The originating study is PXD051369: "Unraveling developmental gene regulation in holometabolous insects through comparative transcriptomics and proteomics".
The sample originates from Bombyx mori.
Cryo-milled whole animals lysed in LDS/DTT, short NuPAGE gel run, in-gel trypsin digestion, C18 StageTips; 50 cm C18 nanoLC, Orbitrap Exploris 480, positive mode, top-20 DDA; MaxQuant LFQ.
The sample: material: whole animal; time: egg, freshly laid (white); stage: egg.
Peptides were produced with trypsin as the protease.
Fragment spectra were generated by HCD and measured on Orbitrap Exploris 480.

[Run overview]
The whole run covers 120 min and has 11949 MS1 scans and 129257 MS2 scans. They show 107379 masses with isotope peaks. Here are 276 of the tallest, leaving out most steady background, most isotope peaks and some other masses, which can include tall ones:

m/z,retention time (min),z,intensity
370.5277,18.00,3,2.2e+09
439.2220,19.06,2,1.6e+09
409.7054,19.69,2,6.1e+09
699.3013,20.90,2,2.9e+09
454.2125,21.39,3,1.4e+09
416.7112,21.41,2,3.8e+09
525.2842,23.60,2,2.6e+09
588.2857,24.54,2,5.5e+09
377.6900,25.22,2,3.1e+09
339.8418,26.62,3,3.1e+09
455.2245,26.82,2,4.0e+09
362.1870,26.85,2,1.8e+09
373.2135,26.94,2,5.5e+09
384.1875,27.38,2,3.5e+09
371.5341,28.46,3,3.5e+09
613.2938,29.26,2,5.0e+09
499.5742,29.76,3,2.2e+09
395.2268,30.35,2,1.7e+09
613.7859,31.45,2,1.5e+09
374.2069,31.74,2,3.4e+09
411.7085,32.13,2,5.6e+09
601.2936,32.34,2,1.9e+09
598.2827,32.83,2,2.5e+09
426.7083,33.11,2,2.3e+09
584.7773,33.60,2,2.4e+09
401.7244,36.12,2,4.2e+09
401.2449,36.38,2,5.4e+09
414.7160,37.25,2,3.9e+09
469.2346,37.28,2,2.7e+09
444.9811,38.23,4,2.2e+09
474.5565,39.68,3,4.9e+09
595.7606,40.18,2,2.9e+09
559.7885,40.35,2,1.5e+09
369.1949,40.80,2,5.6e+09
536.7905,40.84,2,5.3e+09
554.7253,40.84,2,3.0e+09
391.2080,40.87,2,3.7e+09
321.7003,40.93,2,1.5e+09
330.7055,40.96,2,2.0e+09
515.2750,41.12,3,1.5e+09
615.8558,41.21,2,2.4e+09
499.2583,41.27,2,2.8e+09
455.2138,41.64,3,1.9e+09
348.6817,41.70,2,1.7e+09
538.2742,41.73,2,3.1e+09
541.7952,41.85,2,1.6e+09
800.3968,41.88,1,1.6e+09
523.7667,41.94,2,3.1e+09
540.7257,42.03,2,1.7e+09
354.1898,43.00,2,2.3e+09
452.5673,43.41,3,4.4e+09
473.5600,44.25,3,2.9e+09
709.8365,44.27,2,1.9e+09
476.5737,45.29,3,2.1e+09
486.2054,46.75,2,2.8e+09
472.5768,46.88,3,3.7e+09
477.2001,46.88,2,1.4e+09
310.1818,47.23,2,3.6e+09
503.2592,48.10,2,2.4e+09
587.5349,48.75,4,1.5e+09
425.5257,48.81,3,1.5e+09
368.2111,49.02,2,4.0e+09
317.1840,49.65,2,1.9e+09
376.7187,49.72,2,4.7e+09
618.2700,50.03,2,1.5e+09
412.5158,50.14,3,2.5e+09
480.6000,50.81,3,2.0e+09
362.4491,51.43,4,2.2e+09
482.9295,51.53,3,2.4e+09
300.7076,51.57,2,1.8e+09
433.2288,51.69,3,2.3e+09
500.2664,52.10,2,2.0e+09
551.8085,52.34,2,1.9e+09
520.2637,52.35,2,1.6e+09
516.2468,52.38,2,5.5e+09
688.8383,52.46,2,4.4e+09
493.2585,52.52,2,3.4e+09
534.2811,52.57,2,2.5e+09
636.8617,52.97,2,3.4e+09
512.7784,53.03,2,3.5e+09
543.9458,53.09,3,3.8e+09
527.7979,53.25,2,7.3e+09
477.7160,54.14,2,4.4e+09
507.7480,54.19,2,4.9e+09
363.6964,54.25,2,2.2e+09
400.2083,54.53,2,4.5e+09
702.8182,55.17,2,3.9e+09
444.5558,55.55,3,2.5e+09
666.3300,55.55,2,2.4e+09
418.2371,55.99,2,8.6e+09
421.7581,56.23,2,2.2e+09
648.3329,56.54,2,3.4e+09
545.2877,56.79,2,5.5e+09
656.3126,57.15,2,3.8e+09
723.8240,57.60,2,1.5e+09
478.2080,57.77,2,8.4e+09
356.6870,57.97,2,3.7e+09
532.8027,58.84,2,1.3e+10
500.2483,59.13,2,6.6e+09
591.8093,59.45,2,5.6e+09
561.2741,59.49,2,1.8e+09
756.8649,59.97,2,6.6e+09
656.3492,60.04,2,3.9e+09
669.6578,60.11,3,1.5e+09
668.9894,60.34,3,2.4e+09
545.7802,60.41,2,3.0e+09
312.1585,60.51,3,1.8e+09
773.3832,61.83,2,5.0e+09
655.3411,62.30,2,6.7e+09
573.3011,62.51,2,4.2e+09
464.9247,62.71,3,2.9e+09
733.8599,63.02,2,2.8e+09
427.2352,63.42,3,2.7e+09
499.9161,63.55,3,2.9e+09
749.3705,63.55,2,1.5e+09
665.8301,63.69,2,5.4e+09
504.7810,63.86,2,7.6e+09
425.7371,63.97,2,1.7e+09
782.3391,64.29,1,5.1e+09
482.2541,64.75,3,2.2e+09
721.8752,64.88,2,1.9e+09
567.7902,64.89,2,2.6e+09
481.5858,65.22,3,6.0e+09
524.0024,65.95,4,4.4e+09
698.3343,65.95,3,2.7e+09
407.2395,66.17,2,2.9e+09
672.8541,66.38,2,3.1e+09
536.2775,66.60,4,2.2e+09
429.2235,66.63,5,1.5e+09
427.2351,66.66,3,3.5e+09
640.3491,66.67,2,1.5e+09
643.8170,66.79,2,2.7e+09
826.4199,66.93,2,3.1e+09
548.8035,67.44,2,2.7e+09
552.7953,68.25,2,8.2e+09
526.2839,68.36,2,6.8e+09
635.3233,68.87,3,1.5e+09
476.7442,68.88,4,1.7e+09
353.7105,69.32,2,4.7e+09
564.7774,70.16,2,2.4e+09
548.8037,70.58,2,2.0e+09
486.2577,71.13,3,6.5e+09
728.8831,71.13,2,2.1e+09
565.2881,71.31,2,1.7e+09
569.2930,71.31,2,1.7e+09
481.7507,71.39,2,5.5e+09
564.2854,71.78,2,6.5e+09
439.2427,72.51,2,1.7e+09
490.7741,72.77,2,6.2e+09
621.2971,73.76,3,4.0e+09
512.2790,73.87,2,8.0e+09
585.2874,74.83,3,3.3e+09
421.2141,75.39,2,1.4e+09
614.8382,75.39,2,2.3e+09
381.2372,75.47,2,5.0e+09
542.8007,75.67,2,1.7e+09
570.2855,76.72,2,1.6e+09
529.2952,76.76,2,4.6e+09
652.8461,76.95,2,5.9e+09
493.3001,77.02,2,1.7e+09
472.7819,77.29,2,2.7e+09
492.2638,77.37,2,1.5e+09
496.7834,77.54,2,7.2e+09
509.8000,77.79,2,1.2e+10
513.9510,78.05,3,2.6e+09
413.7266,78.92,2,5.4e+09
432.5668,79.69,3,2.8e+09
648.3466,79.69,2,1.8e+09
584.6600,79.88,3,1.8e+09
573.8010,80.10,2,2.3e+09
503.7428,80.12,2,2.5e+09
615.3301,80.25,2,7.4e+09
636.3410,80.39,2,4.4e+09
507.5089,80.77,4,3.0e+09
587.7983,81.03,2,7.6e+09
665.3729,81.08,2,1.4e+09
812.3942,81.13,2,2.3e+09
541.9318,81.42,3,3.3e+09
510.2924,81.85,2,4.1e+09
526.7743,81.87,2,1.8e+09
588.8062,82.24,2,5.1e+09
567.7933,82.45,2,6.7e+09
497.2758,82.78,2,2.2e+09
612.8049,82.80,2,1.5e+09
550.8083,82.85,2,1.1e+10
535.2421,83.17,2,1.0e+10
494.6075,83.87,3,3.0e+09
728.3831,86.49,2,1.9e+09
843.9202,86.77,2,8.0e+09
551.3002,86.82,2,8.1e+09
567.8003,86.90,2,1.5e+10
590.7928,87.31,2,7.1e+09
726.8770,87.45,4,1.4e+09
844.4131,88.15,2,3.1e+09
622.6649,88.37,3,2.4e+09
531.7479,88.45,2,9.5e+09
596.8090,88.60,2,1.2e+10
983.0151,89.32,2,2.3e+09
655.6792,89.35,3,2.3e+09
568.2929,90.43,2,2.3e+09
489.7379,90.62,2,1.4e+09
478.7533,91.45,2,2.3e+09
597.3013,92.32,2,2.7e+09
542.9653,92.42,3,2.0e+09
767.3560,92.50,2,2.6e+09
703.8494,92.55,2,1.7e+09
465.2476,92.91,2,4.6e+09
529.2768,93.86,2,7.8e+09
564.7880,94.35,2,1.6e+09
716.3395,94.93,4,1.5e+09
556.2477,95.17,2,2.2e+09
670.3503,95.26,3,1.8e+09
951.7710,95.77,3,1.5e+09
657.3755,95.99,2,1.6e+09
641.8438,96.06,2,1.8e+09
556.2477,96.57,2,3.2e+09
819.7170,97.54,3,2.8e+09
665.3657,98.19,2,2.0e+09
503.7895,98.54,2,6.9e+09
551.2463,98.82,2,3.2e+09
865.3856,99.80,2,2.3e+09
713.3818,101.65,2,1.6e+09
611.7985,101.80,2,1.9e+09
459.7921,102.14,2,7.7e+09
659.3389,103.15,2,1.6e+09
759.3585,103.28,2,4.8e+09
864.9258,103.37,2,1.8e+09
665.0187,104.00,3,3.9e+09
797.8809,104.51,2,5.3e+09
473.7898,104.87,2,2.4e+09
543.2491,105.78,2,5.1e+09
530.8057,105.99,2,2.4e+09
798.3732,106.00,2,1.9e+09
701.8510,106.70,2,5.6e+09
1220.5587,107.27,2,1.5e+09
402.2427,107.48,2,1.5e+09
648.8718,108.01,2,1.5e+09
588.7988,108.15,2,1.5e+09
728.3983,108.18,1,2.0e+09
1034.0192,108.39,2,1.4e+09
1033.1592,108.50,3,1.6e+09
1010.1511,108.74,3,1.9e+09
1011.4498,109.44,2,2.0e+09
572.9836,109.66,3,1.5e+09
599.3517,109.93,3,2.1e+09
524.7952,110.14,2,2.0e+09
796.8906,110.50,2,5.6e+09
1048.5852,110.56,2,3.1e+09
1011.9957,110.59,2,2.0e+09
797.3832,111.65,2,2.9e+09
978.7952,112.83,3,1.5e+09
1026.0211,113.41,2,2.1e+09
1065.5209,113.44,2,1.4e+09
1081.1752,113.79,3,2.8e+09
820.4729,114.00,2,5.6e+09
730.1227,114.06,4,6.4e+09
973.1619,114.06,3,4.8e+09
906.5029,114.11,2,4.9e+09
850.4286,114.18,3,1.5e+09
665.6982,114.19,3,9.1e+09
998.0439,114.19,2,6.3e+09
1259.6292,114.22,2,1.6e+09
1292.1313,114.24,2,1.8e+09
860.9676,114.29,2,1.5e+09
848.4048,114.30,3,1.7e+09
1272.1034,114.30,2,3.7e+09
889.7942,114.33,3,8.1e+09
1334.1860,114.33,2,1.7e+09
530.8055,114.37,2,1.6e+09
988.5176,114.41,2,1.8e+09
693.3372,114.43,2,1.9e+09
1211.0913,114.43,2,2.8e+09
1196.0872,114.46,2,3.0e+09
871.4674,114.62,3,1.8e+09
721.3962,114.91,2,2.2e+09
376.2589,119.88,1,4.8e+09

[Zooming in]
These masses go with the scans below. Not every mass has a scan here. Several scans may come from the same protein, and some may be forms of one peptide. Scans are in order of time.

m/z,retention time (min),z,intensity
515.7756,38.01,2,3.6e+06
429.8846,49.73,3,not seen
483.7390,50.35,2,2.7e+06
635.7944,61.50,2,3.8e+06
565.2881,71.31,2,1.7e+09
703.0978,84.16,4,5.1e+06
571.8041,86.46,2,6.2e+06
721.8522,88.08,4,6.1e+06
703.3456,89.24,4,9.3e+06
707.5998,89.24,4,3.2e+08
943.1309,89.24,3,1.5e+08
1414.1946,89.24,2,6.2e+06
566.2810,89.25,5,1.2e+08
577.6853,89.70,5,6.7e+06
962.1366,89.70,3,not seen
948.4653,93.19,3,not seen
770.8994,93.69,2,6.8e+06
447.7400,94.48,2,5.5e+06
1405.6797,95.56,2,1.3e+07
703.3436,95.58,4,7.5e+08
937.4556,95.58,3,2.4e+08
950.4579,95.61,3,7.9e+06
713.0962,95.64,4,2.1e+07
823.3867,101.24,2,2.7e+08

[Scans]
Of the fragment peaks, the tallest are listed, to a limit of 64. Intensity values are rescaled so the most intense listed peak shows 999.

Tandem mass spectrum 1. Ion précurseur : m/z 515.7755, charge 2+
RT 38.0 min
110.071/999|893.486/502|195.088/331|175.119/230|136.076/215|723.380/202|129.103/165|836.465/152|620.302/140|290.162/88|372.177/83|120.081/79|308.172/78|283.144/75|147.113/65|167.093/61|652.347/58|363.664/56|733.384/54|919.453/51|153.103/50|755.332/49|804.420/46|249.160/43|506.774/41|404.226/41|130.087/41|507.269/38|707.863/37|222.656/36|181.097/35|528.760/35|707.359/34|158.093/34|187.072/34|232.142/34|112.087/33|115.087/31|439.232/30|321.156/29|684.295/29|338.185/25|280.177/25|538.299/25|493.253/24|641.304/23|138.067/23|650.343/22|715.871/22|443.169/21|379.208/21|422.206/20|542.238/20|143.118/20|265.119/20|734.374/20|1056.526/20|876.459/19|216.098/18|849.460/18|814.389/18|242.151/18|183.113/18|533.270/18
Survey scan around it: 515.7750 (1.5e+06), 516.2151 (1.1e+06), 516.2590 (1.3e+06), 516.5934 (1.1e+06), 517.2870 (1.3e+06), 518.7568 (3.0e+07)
Possible peptides:
- HGIANVTYR (confidence 99%)
Protein: NEDD8-activating enzyme E1 catalytic subunit (A0A8R1WJ63)
Ion assignments:
175.119  y1
338.185  y2
439.232  y3
538.299  y4
652.347  y5
723.380  y6
836.465  y7
893.486  y8
195.088  b2
308.172  b3
379.208  b4
493.253  b5
158.093  y1-NH3
321.156  y2-NH3
422.206  y3-NH3
876.459  y8-NH3
290.162  b3-H2O
167.093  a2
280.177  a3
506.774  precursor-H2O^2
242.151  internal-GIA
265.119  internal-TY
110.071  H immonium
112.087  R-NH3 immonium
136.076  Y immonium
Looks chimeric with: KNTFHDAISETQR, charge 3, m/z 516.26; its peaks: y3 404.226, y4 533.270, y5 620.302, y6 733.384, y7 804.420, b7 814.389, y8 919.453

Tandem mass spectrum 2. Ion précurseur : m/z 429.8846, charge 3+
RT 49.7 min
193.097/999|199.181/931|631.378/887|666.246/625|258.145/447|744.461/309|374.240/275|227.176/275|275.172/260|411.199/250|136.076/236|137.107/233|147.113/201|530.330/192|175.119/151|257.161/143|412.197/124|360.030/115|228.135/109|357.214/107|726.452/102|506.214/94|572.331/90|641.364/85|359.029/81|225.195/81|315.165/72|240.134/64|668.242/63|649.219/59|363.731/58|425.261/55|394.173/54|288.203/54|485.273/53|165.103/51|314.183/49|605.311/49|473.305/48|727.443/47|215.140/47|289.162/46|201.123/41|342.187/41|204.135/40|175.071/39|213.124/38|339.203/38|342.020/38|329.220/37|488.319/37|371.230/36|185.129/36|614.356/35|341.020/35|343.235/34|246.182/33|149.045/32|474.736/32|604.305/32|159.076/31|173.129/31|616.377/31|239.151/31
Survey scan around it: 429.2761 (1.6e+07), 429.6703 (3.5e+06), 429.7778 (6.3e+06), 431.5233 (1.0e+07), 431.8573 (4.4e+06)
Possible peptides:
- LPEHC[+57.0215]IEYVK (confidence 90%)
Protein: NEDD8-activating enzyme E1 catalytic subunit (A0A8R1WJ63)
Ion assignments:
147.113  y1
246.182  y2
474.736  y7^2
136.076  Y immonium

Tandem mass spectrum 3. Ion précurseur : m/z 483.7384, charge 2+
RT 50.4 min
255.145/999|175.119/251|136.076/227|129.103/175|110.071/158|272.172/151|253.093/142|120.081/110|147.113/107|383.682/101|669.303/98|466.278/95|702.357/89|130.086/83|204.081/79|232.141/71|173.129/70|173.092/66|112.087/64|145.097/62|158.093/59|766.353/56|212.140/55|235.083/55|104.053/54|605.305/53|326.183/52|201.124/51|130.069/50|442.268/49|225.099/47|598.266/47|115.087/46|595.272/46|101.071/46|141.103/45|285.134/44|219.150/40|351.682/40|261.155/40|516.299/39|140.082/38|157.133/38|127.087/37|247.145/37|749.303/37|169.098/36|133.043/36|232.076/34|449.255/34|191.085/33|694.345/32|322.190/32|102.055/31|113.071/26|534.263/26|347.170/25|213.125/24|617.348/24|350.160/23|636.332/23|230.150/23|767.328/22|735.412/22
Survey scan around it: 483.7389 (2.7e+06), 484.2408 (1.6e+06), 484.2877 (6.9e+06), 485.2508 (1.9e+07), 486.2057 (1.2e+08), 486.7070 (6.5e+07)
Possible peptides:
- C[+57.0215]AVEFVNK (confidence 50%)
- ISPAEM[+15.9949]FR (confidence 25%)
Protein: NEDD8-activating enzyme E1 catalytic subunit (A0A8R1WJ63), if the peptide is right
Ion assignments (best match):
147.113  y1
261.155  y2
636.332  y5
735.412  y6
232.076  b2
129.103  y1-H2O
130.086  y1-NH3
133.043  a1
204.081  a2
102.055  E immonium
120.081  F immonium

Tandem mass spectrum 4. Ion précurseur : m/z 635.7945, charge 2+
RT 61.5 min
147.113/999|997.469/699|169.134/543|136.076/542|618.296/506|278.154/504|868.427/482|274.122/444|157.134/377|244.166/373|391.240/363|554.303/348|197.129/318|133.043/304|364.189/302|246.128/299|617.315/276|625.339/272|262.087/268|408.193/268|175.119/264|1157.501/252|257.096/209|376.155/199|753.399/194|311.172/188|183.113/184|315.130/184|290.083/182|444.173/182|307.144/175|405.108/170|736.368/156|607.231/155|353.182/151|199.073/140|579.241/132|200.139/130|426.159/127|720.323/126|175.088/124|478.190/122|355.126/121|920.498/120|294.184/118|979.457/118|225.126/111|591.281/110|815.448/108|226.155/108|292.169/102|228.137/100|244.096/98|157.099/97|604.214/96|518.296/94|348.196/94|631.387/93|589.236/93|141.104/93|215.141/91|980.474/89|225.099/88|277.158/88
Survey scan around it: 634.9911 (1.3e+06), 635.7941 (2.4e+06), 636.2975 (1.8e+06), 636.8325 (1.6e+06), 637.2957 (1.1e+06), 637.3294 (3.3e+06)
Possible peptides:
- LC[+57.0215]EDQAYLMK (confidence 99%)
Protein: NEDD8-activating enzyme E1 catalytic subunit (A0A8R1WJ63)
Ion assignments:
147.113  y1
278.154  y2
391.240  y3
554.303  y4
625.339  y5
753.399  y6
868.427  y7
997.469  y8
1157.501  y9
274.122  b2
736.368  y6-NH3
979.457  y8-H2O
246.128  a2
244.096  internal-DQ
262.087  internal-C[+57.0215]E-CO
290.083  internal-C[+57.0215]E
315.130  internal-DQA
348.196  internal-AYL
405.108  internal-C[+57.0215]ED
444.173  internal-EDQA
133.043  C(cam) immonium
136.076  Y immonium

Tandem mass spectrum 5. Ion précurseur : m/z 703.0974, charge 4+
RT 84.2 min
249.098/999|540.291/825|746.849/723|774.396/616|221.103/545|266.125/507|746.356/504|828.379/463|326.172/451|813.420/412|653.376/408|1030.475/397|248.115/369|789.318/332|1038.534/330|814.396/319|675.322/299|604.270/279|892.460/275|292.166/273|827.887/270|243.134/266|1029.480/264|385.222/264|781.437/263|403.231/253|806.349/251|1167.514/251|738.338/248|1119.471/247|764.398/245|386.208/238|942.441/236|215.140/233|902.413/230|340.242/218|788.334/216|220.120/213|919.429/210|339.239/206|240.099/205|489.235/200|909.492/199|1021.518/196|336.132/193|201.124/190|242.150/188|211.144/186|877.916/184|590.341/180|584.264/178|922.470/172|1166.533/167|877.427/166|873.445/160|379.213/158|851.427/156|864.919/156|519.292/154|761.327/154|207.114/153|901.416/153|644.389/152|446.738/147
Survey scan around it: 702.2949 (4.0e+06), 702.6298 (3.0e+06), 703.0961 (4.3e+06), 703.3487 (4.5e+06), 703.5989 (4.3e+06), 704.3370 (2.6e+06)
Possible peptides:
- QHSQD[-18.0106]DIIQHPLDYVEQQIHQQK (confidence 15%)
- QHSQDD[-18.0106]IIQHPLDYVEQQIHQQK (confidence 15%)
Protein: Egg-specific protein (693022, Q17219), if the peptide is right
Ion assignments (best match):
403.231  y3
540.291  y4
653.376  y5
781.437  y6
909.492  y7
1038.534  y8
813.420  y13^2
266.125  b2
806.349  b7
919.429  b8
385.222  y3-H2O
386.208  y3-NH3
764.398  y6-NH3
892.460  y7-NH3
446.738  y7-NH3^2
1021.518  y8-NH3
873.445  y14-NH3^2
248.115  b2-H2O
249.098  b2-NH3
336.132  b3-NH3
788.334  b7-H2O
789.318  b7-NH3
901.416  b8-H2O
902.413  b8-NH3
1029.480  b9-H2O
1166.533  b10-H2O
1167.514  b10-NH3
584.264  b10-NH3^2
746.356  b13-H2O^2
746.849  b13-NH3^2
827.887  b14-H2O^2
828.379  b14-NH3^2
877.427  b15-H2O^2
877.916  b15-NH3^2
942.441  b16-NH3^2
211.144  internal-PL
242.150  internal-IQ
326.172  internal-PLD
379.213  internal-IQH
489.235  internal-PLDY

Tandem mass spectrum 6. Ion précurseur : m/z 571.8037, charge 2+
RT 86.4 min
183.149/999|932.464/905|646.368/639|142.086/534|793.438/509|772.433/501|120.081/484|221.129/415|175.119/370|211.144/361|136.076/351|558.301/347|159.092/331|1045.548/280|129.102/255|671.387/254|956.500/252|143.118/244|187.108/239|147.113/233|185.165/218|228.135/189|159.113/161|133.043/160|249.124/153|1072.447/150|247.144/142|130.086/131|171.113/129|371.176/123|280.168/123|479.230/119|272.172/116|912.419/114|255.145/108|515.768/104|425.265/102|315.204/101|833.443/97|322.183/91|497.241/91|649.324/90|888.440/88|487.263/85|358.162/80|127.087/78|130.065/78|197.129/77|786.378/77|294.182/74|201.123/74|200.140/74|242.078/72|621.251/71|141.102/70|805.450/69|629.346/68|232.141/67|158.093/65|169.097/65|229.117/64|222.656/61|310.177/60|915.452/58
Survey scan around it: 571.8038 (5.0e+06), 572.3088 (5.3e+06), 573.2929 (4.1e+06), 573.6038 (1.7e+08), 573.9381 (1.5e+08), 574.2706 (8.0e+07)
Possible peptides:
- PLC[+57.0215]TIANTPR (confidence 99%)
Protein: NEDD8-activating enzyme E1 catalytic subunit (A0A8R1WJ63)
Ion assignments:
175.119  y1
272.172  y2
487.263  y4
558.301  y5
671.387  y6
772.433  y7
932.464  y8
1045.548  y9
211.144  b2
371.176  b3
158.093  y1-NH3
255.145  y2-NH3
183.149  a2
133.043  C(cam) immonium

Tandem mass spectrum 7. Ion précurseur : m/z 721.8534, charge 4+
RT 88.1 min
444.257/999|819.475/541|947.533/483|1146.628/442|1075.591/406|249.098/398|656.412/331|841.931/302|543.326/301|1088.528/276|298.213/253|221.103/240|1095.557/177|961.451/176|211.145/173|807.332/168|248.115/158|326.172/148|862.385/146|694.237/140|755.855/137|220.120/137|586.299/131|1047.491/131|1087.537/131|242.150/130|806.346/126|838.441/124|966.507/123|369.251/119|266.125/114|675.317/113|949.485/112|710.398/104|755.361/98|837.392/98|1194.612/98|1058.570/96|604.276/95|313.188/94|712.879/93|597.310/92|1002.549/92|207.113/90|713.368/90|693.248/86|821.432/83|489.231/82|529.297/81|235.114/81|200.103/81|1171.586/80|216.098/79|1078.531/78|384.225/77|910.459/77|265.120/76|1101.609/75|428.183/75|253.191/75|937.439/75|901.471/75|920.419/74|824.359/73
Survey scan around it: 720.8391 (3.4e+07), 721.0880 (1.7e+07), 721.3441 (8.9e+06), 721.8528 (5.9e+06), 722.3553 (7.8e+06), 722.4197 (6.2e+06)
Possible peptides:
- QHSQDDIIQHPLDYVEQQIH[+57.0215]QQK (confidence 65%)
- QHSQDDIIQHPLDYVEQQIHQQK[+57.0215] (confidence 10%)
Protein: Egg-specific protein (693022, Q17219), if the peptide is right
Ion assignments (best match):
597.310  y4
710.398  y5
966.507  y7
1095.557  y8
1194.612  y9
841.931  y13^2
910.459  y14^2
266.125  b2
824.359  b7
937.439  b8
821.432  y6-NH3
949.485  y7-NH3
1078.531  y8-NH3
248.115  b2-H2O
249.098  b2-NH3
694.237  b6-NH3
806.346  b7-H2O
807.332  b7-NH3
920.419  b8-NH3
1047.491  b9-H2O
755.361  b13-H2O^2
755.855  b13-NH3^2
837.392  b14-NH3^2
326.172  internal-PLD
489.231  internal-PLDY

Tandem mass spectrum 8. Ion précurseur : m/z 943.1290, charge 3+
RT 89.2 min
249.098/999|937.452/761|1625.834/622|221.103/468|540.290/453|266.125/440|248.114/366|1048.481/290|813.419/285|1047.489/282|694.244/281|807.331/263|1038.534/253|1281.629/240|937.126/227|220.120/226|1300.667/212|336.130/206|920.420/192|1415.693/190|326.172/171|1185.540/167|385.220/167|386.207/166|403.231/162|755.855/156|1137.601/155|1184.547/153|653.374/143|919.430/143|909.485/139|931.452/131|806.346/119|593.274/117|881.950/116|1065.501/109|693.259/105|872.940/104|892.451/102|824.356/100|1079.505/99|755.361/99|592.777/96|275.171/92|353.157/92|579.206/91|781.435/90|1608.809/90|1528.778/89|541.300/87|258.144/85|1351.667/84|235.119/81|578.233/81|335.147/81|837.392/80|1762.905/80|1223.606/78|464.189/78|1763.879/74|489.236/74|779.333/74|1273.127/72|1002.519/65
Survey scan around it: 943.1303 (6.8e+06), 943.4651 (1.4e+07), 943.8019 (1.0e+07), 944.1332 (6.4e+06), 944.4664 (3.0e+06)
Possible peptides:
- QHSQDDIIQHPLDYVEQQIHQQK (confidence 99%)
Protein: Egg-specific protein (693022, Q17219)
Ion assignments:
275.171  y2
403.231  y3
540.290  y4
653.374  y5
781.435  y6
909.485  y7
1038.534  y8
1137.601  y9
1300.667  y10
1415.693  y11
1528.778  y12
1625.834  y13
813.419  y13^2
1762.905  y14
881.950  y14^2
1002.519  y16^2
1281.629  y21^2
266.125  b2
353.157  b3
824.356  b7
1065.501  b9
258.144  y2-NH3
385.220  y3-H2O
386.207  y3-NH3
1608.809  y13-NH3
872.940  y14-H2O^2
1273.127  y21-NH3^2
248.114  b2-H2O
249.098  b2-NH3
335.147  b3-H2O
336.130  b3-NH3
464.189  b4-NH3
578.233  b5-H2O
693.259  b6-H2O
694.244  b6-NH3
806.346  b7-H2O
807.331  b7-NH3
919.430  b8-H2O
920.420  b8-NH3
1047.489  b9-H2O
1048.481  b9-NH3
1184.547  b10-H2O
1185.540  b10-NH3
592.777  b10-H2O^2
593.274  b10-NH3^2
755.361  b13-H2O^2
755.855  b13-NH3^2
837.392  b14-NH3^2
1079.505  b18-NH3^2
937.126  precursor-H2O^3
235.119  internal-HP
326.172  internal-PLD
489.236  internal-PLDY

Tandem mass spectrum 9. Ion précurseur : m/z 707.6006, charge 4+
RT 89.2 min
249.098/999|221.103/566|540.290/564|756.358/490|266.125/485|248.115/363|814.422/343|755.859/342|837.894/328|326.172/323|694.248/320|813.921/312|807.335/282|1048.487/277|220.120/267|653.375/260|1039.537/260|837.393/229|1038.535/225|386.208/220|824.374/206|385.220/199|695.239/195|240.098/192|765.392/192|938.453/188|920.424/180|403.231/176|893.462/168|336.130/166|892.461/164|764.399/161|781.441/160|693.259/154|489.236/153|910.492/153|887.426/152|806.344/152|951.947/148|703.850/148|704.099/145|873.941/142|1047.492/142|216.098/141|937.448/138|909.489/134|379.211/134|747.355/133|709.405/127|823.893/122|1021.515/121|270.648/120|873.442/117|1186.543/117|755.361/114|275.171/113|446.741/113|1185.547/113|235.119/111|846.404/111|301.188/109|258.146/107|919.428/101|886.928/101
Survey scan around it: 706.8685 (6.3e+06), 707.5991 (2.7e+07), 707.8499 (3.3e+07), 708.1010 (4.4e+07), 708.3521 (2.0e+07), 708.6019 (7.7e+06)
The same neutral mass as scan 8, at another charge and at about the same time. Recurring here: that scan's b2, y2, y3, y4, y5, y7 and y8.
Possible peptides:
- QHSQDDIIQHPLDYVEQQIHQQK (confidence 90%)
Protein: Egg-specific protein (693022, Q17219)
Ion assignments:
275.171  y2
403.231  y3
540.290  y4
270.648  y4^2
653.375  y5
909.489  y7
1038.535  y8
266.125  b2
937.448  b8
258.146  y2-NH3
385.220  y3-H2O
386.208  y3-NH3
764.399  y6-NH3
892.461  y7-NH3
446.741  y7-NH3^2
1021.515  y8-NH3
873.442  y14-NH3^2
248.115  b2-H2O
249.098  b2-NH3
336.130  b3-NH3
693.259  b6-H2O
694.248  b6-NH3
806.344  b7-H2O
807.335  b7-NH3
919.428  b8-H2O
1047.492  b9-H2O
755.361  b13-H2O^2
216.098  internal-SQ
235.119  internal-HP
326.172  internal-PLD
379.211  internal-IQH
489.236  internal-PLDY
873.941  y14-NH3^2 isotope
893.462  y7-NH3 isotope
910.492  y7 isotope
1039.537  y8 isotope

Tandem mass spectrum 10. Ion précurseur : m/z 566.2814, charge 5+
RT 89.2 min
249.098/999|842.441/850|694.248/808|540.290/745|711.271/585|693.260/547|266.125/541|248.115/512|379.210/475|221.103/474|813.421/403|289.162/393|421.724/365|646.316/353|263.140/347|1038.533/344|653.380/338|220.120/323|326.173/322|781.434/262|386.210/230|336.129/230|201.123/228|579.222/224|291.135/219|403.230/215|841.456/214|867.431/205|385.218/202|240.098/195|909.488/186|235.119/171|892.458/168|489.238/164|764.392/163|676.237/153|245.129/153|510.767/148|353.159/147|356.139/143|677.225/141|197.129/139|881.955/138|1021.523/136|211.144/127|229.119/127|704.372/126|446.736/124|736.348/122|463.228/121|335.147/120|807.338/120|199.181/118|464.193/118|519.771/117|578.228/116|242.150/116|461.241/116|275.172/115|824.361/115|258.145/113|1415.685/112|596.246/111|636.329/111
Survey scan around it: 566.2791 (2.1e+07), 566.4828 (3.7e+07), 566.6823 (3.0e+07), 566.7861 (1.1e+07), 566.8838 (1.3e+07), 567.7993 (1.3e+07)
The same neutral mass as scan 9, in a different charge state and at about the same time. Shared peaks include that scan's b2, y2, y3, y4, y5, y7 and y8.
Possible peptides:
- QHSQDDIIQHPLDYVEQQIHQQK (confidence 99%)
Protein: Egg-specific protein (693022, Q17219)
Ion assignments:
275.172  y2
403.230  y3
540.290  y4
653.380  y5
781.434  y6
909.488  y7
1038.533  y8
519.771  y8^2
1415.685  y11
813.421  y13^2
881.955  y14^2
266.125  b2
353.159  b3
596.246  b5
711.271  b6
356.139  b6^2
824.361  b7
258.145  y2-NH3
385.218  y3-H2O
386.210  y3-NH3
892.458  y7-NH3
446.736  y7-NH3^2
510.767  y8-H2O^2
248.115  b2-H2O
249.098  b2-NH3
335.147  b3-H2O
336.129  b3-NH3
464.193  b4-NH3
578.228  b5-H2O
579.222  b5-NH3
693.260  b6-H2O
694.248  b6-NH3
807.338  b7-NH3
201.123  internal-DI-CO
211.144  internal-PL
229.119  internal-DI
235.119  internal-HP
242.150  internal-IQ
263.140  internal-YV
326.173  internal-PLD
379.210  internal-IQH
463.228  internal-HPLD
489.238  internal-PLDY

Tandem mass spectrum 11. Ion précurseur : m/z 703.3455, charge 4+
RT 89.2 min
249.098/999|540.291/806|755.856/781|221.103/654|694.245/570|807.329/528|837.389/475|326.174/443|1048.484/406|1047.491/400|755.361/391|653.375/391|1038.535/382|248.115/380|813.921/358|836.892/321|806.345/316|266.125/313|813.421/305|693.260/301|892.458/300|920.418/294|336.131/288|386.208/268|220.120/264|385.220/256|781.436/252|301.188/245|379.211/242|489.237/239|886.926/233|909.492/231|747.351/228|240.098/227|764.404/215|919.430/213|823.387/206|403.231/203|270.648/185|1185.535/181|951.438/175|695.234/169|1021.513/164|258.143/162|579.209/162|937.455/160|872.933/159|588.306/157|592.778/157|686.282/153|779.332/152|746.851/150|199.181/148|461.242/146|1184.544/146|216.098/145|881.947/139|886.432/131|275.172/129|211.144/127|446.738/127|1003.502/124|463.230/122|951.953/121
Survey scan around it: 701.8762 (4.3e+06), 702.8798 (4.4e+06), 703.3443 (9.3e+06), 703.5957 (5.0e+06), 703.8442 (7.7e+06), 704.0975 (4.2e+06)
Compared with scan 8, this peptide measures about 17.01 Da lighter. The peaks in common include that scan's y3, y4, y5, y6, y7, y8, y13^2 and y14^2. Shifted by that mass: that scan's b7 to 807.329, b9 to 1048.484.
Possible peptides:
- [-17.0265]-QHSQDDIIQHPLDYVEQQIHQQK (confidence 99%)
Protein: Egg-specific protein (693022, Q17219)
Ion assignments:
275.172  y2
403.231  y3
540.291  y4
270.648  y4^2
653.375  y5
781.436  y6
909.492  y7
1038.535  y8
813.421  y13^2
881.947  y14^2
588.306  y14^3
249.098  b2
336.131  b3
579.209  b5
694.245  b6
807.329  b7
920.418  b8
1048.484  b9
1185.535  b10
755.856  b13^2
837.389  b14^2
886.926  b15^2
951.438  b16^2
258.143  y2-NH3
385.220  y3-H2O
386.208  y3-NH3
764.404  y6-NH3
892.458  y7-NH3
446.738  y7-NH3^2
1021.513  y8-NH3
872.933  y14-H2O^2
937.455  y15-NH3^2
746.851  b13-H2O^2
747.351  b13-NH3^2
221.103  a2
779.332  a7
211.144  internal-PL
216.098  internal-SQ
266.125  internal-QH
326.174  internal-PLD
379.211  internal-IQH
463.230  internal-HPLD
489.237  internal-PLDY
813.921  y13^2 isotope

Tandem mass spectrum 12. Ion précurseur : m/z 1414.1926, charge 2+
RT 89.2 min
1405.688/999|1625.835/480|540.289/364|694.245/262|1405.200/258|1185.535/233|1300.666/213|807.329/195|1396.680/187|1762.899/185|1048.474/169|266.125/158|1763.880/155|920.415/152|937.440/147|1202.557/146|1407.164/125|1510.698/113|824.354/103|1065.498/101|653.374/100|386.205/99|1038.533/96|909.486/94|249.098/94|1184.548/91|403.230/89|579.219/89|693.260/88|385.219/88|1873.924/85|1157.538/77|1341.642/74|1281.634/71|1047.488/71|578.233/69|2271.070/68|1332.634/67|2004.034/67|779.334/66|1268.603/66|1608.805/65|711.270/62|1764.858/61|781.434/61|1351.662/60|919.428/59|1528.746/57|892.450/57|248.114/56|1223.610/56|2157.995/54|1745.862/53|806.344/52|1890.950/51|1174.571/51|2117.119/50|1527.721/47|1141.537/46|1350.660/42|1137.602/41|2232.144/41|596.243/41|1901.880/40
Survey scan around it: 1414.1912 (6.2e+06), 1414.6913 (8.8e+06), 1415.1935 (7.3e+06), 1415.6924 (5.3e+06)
The same neutral mass as scan 10, at another charge and at about the same time. Shared peaks include that scan's b6, b7, y3, y4, y5, y6, y7 and y8.
Possible peptides:
- QHSQDDIIQHPLDYVEQQIHQQK (confidence 99%)
Protein: Egg-specific protein (693022, Q17219)
Ion assignments:
403.230  y3
540.289  y4
653.374  y5
781.434  y6
909.486  y7
1038.533  y8
1137.602  y9
1300.666  y10
1625.835  y13
1762.899  y14
1890.950  y15
2004.034  y16
2117.119  y17
2232.144  y18
1281.634  y21^2
266.125  b2
596.243  b5
711.270  b6
824.354  b7
937.440  b8
1065.498  b9
1202.557  b10
1527.721  b13
385.219  y3-H2O
386.205  y3-NH3
1608.805  y13-NH3
1745.862  y14-NH3
1873.924  y15-NH3
1341.642  y22-NH3^2
248.114  b2-H2O
249.098  b2-NH3
578.233  b5-H2O
579.219  b5-NH3
693.260  b6-H2O
694.245  b6-NH3
806.344  b7-H2O
807.329  b7-NH3
919.428  b8-H2O
920.415  b8-NH3
1047.488  b9-H2O
1048.474  b9-NH3
1184.548  b10-H2O
1185.535  b10-NH3
1510.698  b13-NH3
1901.880  b16-NH3
2157.995  b18-NH3
2271.070  b19-NH3
1268.603  b21-NH3^2
1332.634  b22-NH3^2
1405.200  precursor-H2O^2
1405.688  precursor-NH3^2

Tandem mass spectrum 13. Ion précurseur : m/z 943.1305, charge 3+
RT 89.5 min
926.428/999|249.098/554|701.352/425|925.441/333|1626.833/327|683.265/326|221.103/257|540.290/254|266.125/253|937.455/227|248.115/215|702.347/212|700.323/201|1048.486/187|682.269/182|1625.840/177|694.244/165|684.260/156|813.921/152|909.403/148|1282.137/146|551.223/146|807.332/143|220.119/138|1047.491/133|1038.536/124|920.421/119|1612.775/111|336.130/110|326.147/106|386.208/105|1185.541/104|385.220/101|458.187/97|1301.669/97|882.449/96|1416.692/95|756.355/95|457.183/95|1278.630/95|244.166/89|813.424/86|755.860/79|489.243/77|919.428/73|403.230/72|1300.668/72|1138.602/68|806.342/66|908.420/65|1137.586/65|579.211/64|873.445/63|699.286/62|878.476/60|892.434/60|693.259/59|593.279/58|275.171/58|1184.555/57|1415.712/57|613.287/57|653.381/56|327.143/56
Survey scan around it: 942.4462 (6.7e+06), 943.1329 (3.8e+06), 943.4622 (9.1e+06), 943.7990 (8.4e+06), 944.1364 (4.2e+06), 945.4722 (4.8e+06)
The same neutral mass as scan 10, in a different charge state and at about the same time. Shared peaks include scan 10's b2, y2, y3, y4, y5, y8, y11 and y13^2.
Possible peptides:
- QHSQDDIIQHPLDYVEQQIHQQK (confidence 99%)
Protein: Egg-specific protein (693022, Q17219)
Ion assignments:
275.171  y2
403.230  y3
540.290  y4
653.381  y5
1038.536  y8
1137.586  y9
1300.668  y10
1415.712  y11
1625.840  y13
813.424  y13^2
266.125  b2
937.455  b8
385.220  y3-H2O
386.208  y3-NH3
873.445  y14-NH3^2
248.115  b2-H2O
249.098  b2-NH3
336.130  b3-NH3
579.211  b5-NH3
693.259  b6-H2O
694.244  b6-NH3
806.342  b7-H2O
807.332  b7-NH3
919.428  b8-H2O
920.421  b8-NH3
1047.491  b9-H2O
1048.486  b9-NH3
1184.555  b10-H2O
1185.541  b10-NH3
593.279  b10-NH3^2
755.860  b13-NH3^2
756.355  b13-NH3^2 isotope
813.921  y13^2 isotope
1301.669  y10 isotope
1626.833  y13 isotope

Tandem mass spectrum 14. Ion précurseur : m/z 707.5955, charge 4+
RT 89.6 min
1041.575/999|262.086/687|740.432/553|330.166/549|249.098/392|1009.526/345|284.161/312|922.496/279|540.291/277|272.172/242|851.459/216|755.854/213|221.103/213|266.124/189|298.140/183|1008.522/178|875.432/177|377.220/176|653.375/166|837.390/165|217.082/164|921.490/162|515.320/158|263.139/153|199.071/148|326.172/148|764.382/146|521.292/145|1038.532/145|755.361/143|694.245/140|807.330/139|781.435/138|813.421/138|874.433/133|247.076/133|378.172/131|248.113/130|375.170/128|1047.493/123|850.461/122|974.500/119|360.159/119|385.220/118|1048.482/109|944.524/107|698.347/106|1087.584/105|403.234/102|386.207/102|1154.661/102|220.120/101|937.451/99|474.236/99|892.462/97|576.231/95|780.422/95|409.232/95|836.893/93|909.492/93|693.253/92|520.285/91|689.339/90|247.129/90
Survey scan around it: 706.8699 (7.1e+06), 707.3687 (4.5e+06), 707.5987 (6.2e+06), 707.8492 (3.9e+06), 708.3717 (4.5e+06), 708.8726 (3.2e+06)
The same neutral mass as scan 8, at another charge and at about the same time. Recurring here: that scan's b2, y3, y4, y5, y6, y7, y8 and y13^2.
Possible peptides:
- QHSQDDIIQHPLDYVEQQIHQQK (confidence 90%)
Protein: Egg-specific protein (693022, Q17219)
Ion assignments:
403.234  y3
540.291  y4
653.375  y5
781.435  y6
909.492  y7
1038.532  y8
813.421  y13^2
266.124  b2
385.220  y3-H2O
386.207  y3-NH3
892.462  y7-NH3
248.113  b2-H2O
249.098  b2-NH3
693.253  b6-H2O
694.245  b6-NH3
807.330  b7-NH3
1047.493  b9-H2O
1048.482  b9-NH3
755.361  b13-H2O^2
755.854  b13-NH3^2
836.893  b14-H2O^2
837.390  b14-NH3^2
326.172  internal-PLD

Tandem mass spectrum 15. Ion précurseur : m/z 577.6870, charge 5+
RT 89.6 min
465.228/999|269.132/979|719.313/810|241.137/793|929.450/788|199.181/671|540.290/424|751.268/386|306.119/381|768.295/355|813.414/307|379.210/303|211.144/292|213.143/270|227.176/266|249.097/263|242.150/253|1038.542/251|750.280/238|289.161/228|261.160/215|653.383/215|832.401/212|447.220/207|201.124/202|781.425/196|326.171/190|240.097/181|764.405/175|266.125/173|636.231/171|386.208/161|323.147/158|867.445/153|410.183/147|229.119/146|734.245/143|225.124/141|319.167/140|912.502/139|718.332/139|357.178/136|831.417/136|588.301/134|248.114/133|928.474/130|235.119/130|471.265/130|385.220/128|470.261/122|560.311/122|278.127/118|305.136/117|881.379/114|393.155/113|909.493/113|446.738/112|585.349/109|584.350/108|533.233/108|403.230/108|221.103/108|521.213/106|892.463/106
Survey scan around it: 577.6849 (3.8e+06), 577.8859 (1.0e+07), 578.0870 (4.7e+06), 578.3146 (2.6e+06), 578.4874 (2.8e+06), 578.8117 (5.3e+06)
Compared with scan 9, the neutral mass is about 57.03 Da heavier. Shared peaks include scan 9's y3, y4, y5, y7 and y8. Moved by the same mass: that scan's b2 to 323.147.
Possible peptides:
- QH[+57.0215]SQDDIIQHPLDYVEQQIHQQK (confidence 55%)
- [+57.0215]-QHSQDDIIQHPLDYVEQQIHQQK (confidence 15%)
Protein: Egg-specific protein (693022, Q17219), if the peptide is right
Ion assignments (best match):
403.230  y3
540.290  y4
653.383  y5
781.425  y6
909.493  y7
1038.542  y8
813.414  y13^2
588.301  y14^3
323.147  b2
410.183  b3
768.295  b6
881.379  b7
385.220  y3-H2O
386.208  y3-NH3
764.405  y6-NH3
892.463  y7-NH3
446.738  y7-NH3^2
305.136  b2-H2O
306.119  b2-NH3
393.155  b3-NH3
521.213  b4-NH3
636.231  b5-NH3
750.280  b6-H2O
751.268  b6-NH3
326.171  internal-PLD
357.178  internal-VEQ
379.210  internal-IQH
470.261  internal-DIIQ

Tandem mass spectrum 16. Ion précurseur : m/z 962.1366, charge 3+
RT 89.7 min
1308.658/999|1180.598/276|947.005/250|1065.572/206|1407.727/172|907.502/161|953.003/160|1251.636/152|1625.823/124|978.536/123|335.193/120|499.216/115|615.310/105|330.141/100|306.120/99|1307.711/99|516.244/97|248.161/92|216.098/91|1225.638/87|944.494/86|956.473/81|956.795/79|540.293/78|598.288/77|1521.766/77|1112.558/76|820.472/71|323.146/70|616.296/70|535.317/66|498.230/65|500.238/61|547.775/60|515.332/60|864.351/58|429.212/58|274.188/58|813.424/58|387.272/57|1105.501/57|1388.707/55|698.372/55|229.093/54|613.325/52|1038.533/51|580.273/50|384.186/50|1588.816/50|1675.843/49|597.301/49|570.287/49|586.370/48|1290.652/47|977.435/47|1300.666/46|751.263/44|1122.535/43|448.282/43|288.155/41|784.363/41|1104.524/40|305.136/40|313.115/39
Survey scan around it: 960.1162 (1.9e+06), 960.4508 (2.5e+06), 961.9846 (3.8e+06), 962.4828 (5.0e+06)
Possible peptides:
- QH[+57.0215]SQDDIIQHPLDYVEQQIHQQK (confidence 35%)
Protein: Egg-specific protein (693022, Q17219), if the peptide is right
Ion assignments:
540.293  y4
1038.533  y8
1300.666  y10
1625.823  y13
813.424  y13^2
323.146  b2
1122.535  b9
305.136  b2-H2O
306.120  b2-NH3
751.263  b6-NH3
864.351  b7-NH3
977.435  b8-NH3
1104.524  b9-H2O
1105.501  b9-NH3
784.363  b13-NH3^2
956.473  precursor-NH3^3

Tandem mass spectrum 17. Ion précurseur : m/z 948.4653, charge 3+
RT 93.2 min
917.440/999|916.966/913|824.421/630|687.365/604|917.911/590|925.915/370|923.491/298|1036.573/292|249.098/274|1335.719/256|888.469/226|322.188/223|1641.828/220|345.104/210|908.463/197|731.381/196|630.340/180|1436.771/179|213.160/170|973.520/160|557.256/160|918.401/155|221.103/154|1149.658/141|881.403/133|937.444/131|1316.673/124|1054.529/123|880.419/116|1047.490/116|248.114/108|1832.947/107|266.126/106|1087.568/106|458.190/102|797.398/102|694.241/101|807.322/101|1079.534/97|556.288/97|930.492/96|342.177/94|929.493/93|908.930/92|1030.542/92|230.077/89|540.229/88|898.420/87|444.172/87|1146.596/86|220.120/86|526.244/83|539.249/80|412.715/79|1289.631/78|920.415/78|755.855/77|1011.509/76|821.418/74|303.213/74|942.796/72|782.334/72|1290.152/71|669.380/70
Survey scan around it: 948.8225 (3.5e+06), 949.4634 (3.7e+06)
Possible peptides:
- QHSQDDIIQHPLDYVEQQIH[+15.9949]QQK (confidence 40%)
Protein: Egg-specific protein (693022, Q17219), if the peptide is right
Ion assignments:
556.288  y4
669.380  y5
1054.529  y8
1316.673  y10
1641.828  y13
821.418  y13^2
1289.631  y21^2
266.126  b2
937.444  b8
539.249  y4-NH3
908.463  y7-NH3
248.114  b2-H2O
249.098  b2-NH3
694.241  b6-NH3
807.322  b7-NH3
920.415  b8-NH3
1047.490  b9-H2O
755.855  b13-NH3^2
942.796  precursor-NH3^3

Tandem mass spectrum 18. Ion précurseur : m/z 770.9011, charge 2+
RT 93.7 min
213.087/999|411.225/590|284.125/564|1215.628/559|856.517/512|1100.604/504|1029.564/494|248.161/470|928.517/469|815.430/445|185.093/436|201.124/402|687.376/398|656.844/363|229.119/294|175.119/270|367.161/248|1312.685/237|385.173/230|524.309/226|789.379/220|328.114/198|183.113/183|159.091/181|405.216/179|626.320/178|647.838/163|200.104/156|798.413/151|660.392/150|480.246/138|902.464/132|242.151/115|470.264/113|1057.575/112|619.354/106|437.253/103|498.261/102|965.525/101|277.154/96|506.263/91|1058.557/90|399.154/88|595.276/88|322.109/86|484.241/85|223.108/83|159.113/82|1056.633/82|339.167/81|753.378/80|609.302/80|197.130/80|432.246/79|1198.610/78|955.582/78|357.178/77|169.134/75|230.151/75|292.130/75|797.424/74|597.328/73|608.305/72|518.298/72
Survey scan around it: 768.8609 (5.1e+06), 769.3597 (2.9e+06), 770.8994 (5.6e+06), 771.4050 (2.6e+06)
Possible peptides:
- IDPDATLQYIYTK (confidence 99%)
Protein: NEDD8-activating enzyme E1 catalytic subunit (A0A8R1WJ63)
Ion assignments:
248.161  y2
411.225  y3
524.309  y4
687.376  y5
815.430  y6
928.517  y7
1029.564  y8
1100.604  y9
1215.628  y10
1312.685  y11
656.844  y11^2
229.119  b2
230.151  y2-H2O
797.424  y6-H2O
798.413  y6-NH3
1198.610  y10-NH3
647.838  y11-H2O^2
595.276  b6-H2O
201.124  a2
185.093  internal-DP-CO
213.087  internal-DP
242.151  internal-LQ
277.154  internal-YI
284.125  internal-PDA
292.130  internal-QY
328.114  internal-DPD
385.173  internal-PDAT
399.154  internal-DPDA
405.216  internal-LQY
498.261  internal-PDATL
506.263  internal-TLQY
518.298  internal-LQYI
626.320  internal-PDATLQ

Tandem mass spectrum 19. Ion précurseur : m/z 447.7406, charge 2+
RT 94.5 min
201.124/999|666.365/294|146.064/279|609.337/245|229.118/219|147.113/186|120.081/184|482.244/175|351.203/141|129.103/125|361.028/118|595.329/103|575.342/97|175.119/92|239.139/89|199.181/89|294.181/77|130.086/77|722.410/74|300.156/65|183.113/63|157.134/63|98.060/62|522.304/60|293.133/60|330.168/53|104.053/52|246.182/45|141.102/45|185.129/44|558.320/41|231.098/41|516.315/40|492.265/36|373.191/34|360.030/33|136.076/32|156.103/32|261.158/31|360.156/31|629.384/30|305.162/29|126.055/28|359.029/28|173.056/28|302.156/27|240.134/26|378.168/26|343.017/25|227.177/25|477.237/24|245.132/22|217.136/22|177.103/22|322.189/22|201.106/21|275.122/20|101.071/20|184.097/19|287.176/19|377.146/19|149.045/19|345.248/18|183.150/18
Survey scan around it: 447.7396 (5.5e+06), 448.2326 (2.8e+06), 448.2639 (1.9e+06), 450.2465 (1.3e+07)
Possible peptides:
- DLALMGFK (confidence 99%)
Protein: NEDD8-activating enzyme E1 catalytic subunit (A0A8R1WJ63)
Ion assignments:
147.113  y1
294.181  y2
351.203  y3
482.244  y4
595.329  y5
666.365  y6
229.118  b2
300.156  b3
129.103  y1-H2O
130.086  y1-NH3
201.124  a2
157.134  internal-LA-CO
185.129  internal-LA
217.136  internal-LM-CO
245.132  internal-LM
302.156  internal-LMG
373.191  internal-ALMG
104.053  M immonium
120.081  F immonium

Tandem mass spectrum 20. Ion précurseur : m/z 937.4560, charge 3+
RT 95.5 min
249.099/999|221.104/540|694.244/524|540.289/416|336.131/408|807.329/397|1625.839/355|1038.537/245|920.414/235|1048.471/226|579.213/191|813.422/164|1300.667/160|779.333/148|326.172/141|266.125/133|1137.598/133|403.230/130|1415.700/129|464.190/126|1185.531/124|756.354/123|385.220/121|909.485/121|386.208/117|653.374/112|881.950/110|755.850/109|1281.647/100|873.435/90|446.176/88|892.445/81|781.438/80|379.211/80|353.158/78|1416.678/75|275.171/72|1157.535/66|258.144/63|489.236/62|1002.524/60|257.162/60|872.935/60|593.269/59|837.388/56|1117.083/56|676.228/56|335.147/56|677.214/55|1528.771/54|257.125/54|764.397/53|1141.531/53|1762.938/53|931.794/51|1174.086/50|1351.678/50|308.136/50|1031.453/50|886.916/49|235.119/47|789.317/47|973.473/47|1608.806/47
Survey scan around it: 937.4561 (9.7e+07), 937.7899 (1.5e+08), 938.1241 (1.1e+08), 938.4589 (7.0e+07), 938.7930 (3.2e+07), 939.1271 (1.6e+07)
The same neutral mass as scan 11, at another charge, but 6 min later. Shared peaks include that scan's y3, y4, y5, y6, y7, y8, y13^2 and y14^2.
Possible peptides:
- [-17.0265]-QHSQDDIIQHPLDYVEQQIHQQK (confidence 99%)
Protein: Egg-specific protein (693022, Q17219)
Ion assignments:
275.171  y2
403.230  y3
540.289  y4
653.374  y5
781.438  y6
909.485  y7
1038.537  y8
1137.598  y9
1300.667  y10
1415.700  y11
1528.771  y12
1625.839  y13
813.422  y13^2
881.950  y14^2
1002.524  y16^2
1174.086  y19^2
1281.647  y21^2
249.099  b2
336.131  b3
464.190  b4
579.213  b5
694.244  b6
807.329  b7
920.414  b8
1048.471  b9
1185.531  b10
593.269  b10^2
755.850  b13^2
837.388  b14^2
886.916  b15^2
257.162  y2-H2O
258.144  y2-NH3
385.220  y3-H2O
386.208  y3-NH3
764.397  y6-NH3
1608.806  y13-NH3
872.935  y14-H2O^2
873.435  y14-NH3^2
446.176  b4-H2O
676.228  b6-H2O
677.214  b6-NH3
789.317  b7-H2O
1031.453  b9-NH3
221.104  a2
308.136  a3
779.333  a7
1157.535  a10
235.119  internal-HP
257.125  internal-QQ
266.125  internal-QH
326.172  internal-PLD
335.147  internal-HSQ-H2O
353.158  internal-HSQ
379.211  internal-IQH
489.236  internal-PLDY
756.354  b13^2 isotope

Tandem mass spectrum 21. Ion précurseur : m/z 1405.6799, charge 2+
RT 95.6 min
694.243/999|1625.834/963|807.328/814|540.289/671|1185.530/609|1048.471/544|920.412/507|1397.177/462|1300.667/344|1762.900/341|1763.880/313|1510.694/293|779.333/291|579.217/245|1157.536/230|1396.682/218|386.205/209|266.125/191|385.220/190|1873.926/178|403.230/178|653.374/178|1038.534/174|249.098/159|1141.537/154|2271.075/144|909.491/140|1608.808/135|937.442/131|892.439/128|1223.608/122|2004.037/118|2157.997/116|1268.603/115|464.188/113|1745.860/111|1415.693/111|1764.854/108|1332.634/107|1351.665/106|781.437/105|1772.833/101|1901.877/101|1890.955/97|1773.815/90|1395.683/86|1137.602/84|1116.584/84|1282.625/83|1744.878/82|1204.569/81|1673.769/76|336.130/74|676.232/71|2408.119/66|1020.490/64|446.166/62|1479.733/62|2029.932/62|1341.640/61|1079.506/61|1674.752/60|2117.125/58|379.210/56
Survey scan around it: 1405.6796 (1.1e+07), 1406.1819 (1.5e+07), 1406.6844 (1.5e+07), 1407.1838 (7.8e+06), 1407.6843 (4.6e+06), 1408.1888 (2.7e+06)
The same neutral mass as scan 20, in a different charge state and at about the same time. The peaks in common include scan 20's y5, y6, y7, y8, y9, y10, y11 and y13.
Possible peptides:
- [-17.0265]-QHSQDDIIQHPLDYVEQQIHQQK (confidence 99%)
Protein: Egg-specific protein (693022, Q17219)
Ion assignments:
403.230  y3
540.289  y4
653.374  y5
781.437  y6
909.491  y7
1038.534  y8
1137.602  y9
1300.667  y10
1415.693  y11
1625.834  y13
1762.900  y14
1890.955  y15
2004.037  y16
2117.125  y17
1116.584  y18^2
249.098  b2
336.130  b3
464.188  b4
579.217  b5
694.243  b6
807.328  b7
920.412  b8
1048.471  b9
1185.530  b10
1395.683  b12
1510.694  b13
1673.769  b14
1772.833  b15
1901.877  b16
2029.932  b17
2157.997  b18
1079.506  b18^2
2271.075  b19
2408.119  b20
1204.569  b20^2
1268.603  b21^2
1332.634  b22^2
385.220  y3-H2O
386.205  y3-NH3
1608.808  y13-NH3
1744.878  y14-H2O
1745.860  y14-NH3
1873.926  y15-NH3
1341.640  y22-NH3^2
676.232  b6-H2O
779.333  a7
1157.536  a10
1396.682  precursor-H2O^2
1397.177  precursor-NH3^2
266.125  internal-QH
379.210  internal-IQH

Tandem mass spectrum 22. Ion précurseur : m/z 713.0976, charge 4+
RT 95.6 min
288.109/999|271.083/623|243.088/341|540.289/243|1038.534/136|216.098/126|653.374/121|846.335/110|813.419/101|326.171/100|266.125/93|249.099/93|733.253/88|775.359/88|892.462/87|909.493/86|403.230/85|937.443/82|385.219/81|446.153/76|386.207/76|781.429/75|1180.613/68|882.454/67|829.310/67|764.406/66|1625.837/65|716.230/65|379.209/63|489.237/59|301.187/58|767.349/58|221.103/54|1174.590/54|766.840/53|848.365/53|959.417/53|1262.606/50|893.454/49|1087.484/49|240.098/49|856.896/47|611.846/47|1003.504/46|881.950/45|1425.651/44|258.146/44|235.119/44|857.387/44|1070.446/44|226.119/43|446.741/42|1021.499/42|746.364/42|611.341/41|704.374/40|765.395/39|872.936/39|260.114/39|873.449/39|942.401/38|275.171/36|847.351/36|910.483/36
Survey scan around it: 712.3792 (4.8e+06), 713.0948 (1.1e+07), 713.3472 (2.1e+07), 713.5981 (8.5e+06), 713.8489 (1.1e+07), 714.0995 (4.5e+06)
Compared with scan 9, the neutral mass is about 21.99 Da heavier. The peaks in common include scan 9's b2, y2, y3, y4, y5, y7 and y8. Moved by the same mass: that scan's b8 to 959.417.
Possible peptides:
- QHSQDDIIQHPLDYVEQQIHQQK with a sodium ion in place of a proton (+21.982 Da) (unlocalised) (confidence 90%)
Protein: Egg-specific protein (693022, Q17219)
Ion assignments:
275.171  y2
403.230  y3
540.289  y4
653.374  y5
781.429  y6
909.493  y7
1038.534  y8
1625.837  y13
813.419  y13^2
881.950  y14^2
266.125  b2
733.253  b6
846.335  b7
959.417  b8
1087.484  b9
775.359  b13^2
856.896  b14^2
258.146  y2-NH3
385.219  y3-H2O
386.207  y3-NH3
764.406  y6-NH3
892.462  y7-NH3
446.741  y7-NH3^2
1021.499  y8-NH3
872.936  y14-H2O^2
249.099  b2-NH3
716.230  b6-NH3
829.310  b7-NH3
942.401  b8-NH3
1070.446  b9-NH3
766.840  b13-NH3^2
848.365  b14-NH3^2
326.171  internal-PLD
379.209  internal-IQH
489.237  internal-PLDY
882.454  y14^2 isotope

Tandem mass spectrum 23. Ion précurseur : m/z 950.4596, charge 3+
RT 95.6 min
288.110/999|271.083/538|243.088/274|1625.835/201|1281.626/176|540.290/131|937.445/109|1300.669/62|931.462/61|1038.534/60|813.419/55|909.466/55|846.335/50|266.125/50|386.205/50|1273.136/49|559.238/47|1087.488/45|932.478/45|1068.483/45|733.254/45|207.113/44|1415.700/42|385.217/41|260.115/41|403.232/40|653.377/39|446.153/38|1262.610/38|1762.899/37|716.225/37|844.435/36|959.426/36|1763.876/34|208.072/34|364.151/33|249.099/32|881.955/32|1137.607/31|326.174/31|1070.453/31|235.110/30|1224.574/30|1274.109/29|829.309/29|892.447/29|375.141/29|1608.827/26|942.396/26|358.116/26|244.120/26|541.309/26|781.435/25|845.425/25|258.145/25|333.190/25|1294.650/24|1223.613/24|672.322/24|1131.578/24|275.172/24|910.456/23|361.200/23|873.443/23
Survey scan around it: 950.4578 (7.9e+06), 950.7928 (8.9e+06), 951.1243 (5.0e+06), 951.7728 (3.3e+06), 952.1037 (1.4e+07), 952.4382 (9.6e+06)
Same neutral mass and time as scan 22, whose y3, y4, y5, y6, y8, y13, y13^2 and y14^2 recur. So it is probably the same peptide, though this scan can't settle it alone.
Possible peptides: unassigned

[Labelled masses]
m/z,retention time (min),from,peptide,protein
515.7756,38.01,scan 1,HGIANVTYR,NEDD8-activating enzyme E1 catalytic subunit (A0A8R1WJ63)
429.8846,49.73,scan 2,LPEHC[+57.0215]IEYVK,NEDD8-activating enzyme E1 catalytic subunit (A0A8R1WJ63)
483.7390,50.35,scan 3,C[+57.0215]AVEFVNK (uncertain),"NEDD8-activating enzyme E1 catalytic subunit (A0A8R1WJ63), if the peptide is right"
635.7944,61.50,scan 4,LC[+57.0215]EDQAYLMK,NEDD8-activating enzyme E1 catalytic subunit (A0A8R1WJ63)
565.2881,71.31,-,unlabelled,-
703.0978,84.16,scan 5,QHSQD[-18.0106]DIIQHPLDYVEQQIHQQK (only a guess),"Egg-specific protein (Q17219), if the peptide is right"
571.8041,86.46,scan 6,PLC[+57.0215]TIANTPR,NEDD8-activating enzyme E1 catalytic subunit (A0A8R1WJ63)
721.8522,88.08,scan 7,QHSQDDIIQHPLDYVEQQIH[+57.0215]QQK (uncertain),"Egg-specific protein (Q17219), if the peptide is right"
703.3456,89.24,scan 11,[-17.0265]-QHSQDDIIQHPLDYVEQQIHQQK,Egg-specific protein (Q17219)
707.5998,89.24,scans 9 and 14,QHSQDDIIQHPLDYVEQQIHQQK,Egg-specific protein (Q17219)
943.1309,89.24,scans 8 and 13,QHSQDDIIQHPLDYVEQQIHQQK,Egg-specific protein (Q17219)
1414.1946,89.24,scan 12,QHSQDDIIQHPLDYVEQQIHQQK,Egg-specific protein (Q17219)
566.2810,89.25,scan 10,QHSQDDIIQHPLDYVEQQIHQQK,Egg-specific protein (Q17219)
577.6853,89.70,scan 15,QH[+57.0215]SQDDIIQHPLDYVEQQIHQQK (uncertain),"Egg-specific protein (Q17219), if the peptide is right"
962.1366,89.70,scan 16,QH[+57.0215]SQDDIIQHPLDYVEQQIHQQK (only a guess),"Egg-specific protein (Q17219), if the peptide is right"
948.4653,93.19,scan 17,QHSQDDIIQHPLDYVEQQIH[+15.9949]QQK (only a guess),"Egg-specific protein (Q17219), if the peptide is right"
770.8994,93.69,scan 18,IDPDATLQYIYTK,NEDD8-activating enzyme E1 catalytic subunit (A0A8R1WJ63)
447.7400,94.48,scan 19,DLALMGFK,NEDD8-activating enzyme E1 catalytic subunit (A0A8R1WJ63)
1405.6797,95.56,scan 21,[-17.0265]-QHSQDDIIQHPLDYVEQQIHQQK,Egg-specific protein (Q17219)
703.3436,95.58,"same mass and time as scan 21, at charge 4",[-17.0265]-QHSQDDIIQHPLDYVEQQIHQQK,Egg-specific protein (Q17219)
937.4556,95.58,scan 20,[-17.0265]-QHSQDDIIQHPLDYVEQQIHQQK,Egg-specific protein (Q17219)
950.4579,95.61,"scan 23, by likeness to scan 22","QHSQDDIIQHPLDYVEQQIHQQK, carrying a sodium ion in place of a proton (+21.982 Da) at an undetermined site",Egg-specific protein (Q17219)
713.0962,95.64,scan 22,"QHSQDDIIQHPLDYVEQQIHQQK and a sodium ion in place of a proton (+21.982 Da), position not fixed by the fragments",Egg-specific protein (Q17219)
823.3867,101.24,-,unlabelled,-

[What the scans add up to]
- Scans 1, 2, 4, 6, 18 and 19: 6 peptides of NEDD8-activating enzyme E1 catalytic subunit (A0A8R1WJ63). These scans cover residues 64-71, 213-232, 270-278 and 354-376 of its 448 residues. Scan 3 may belong here too.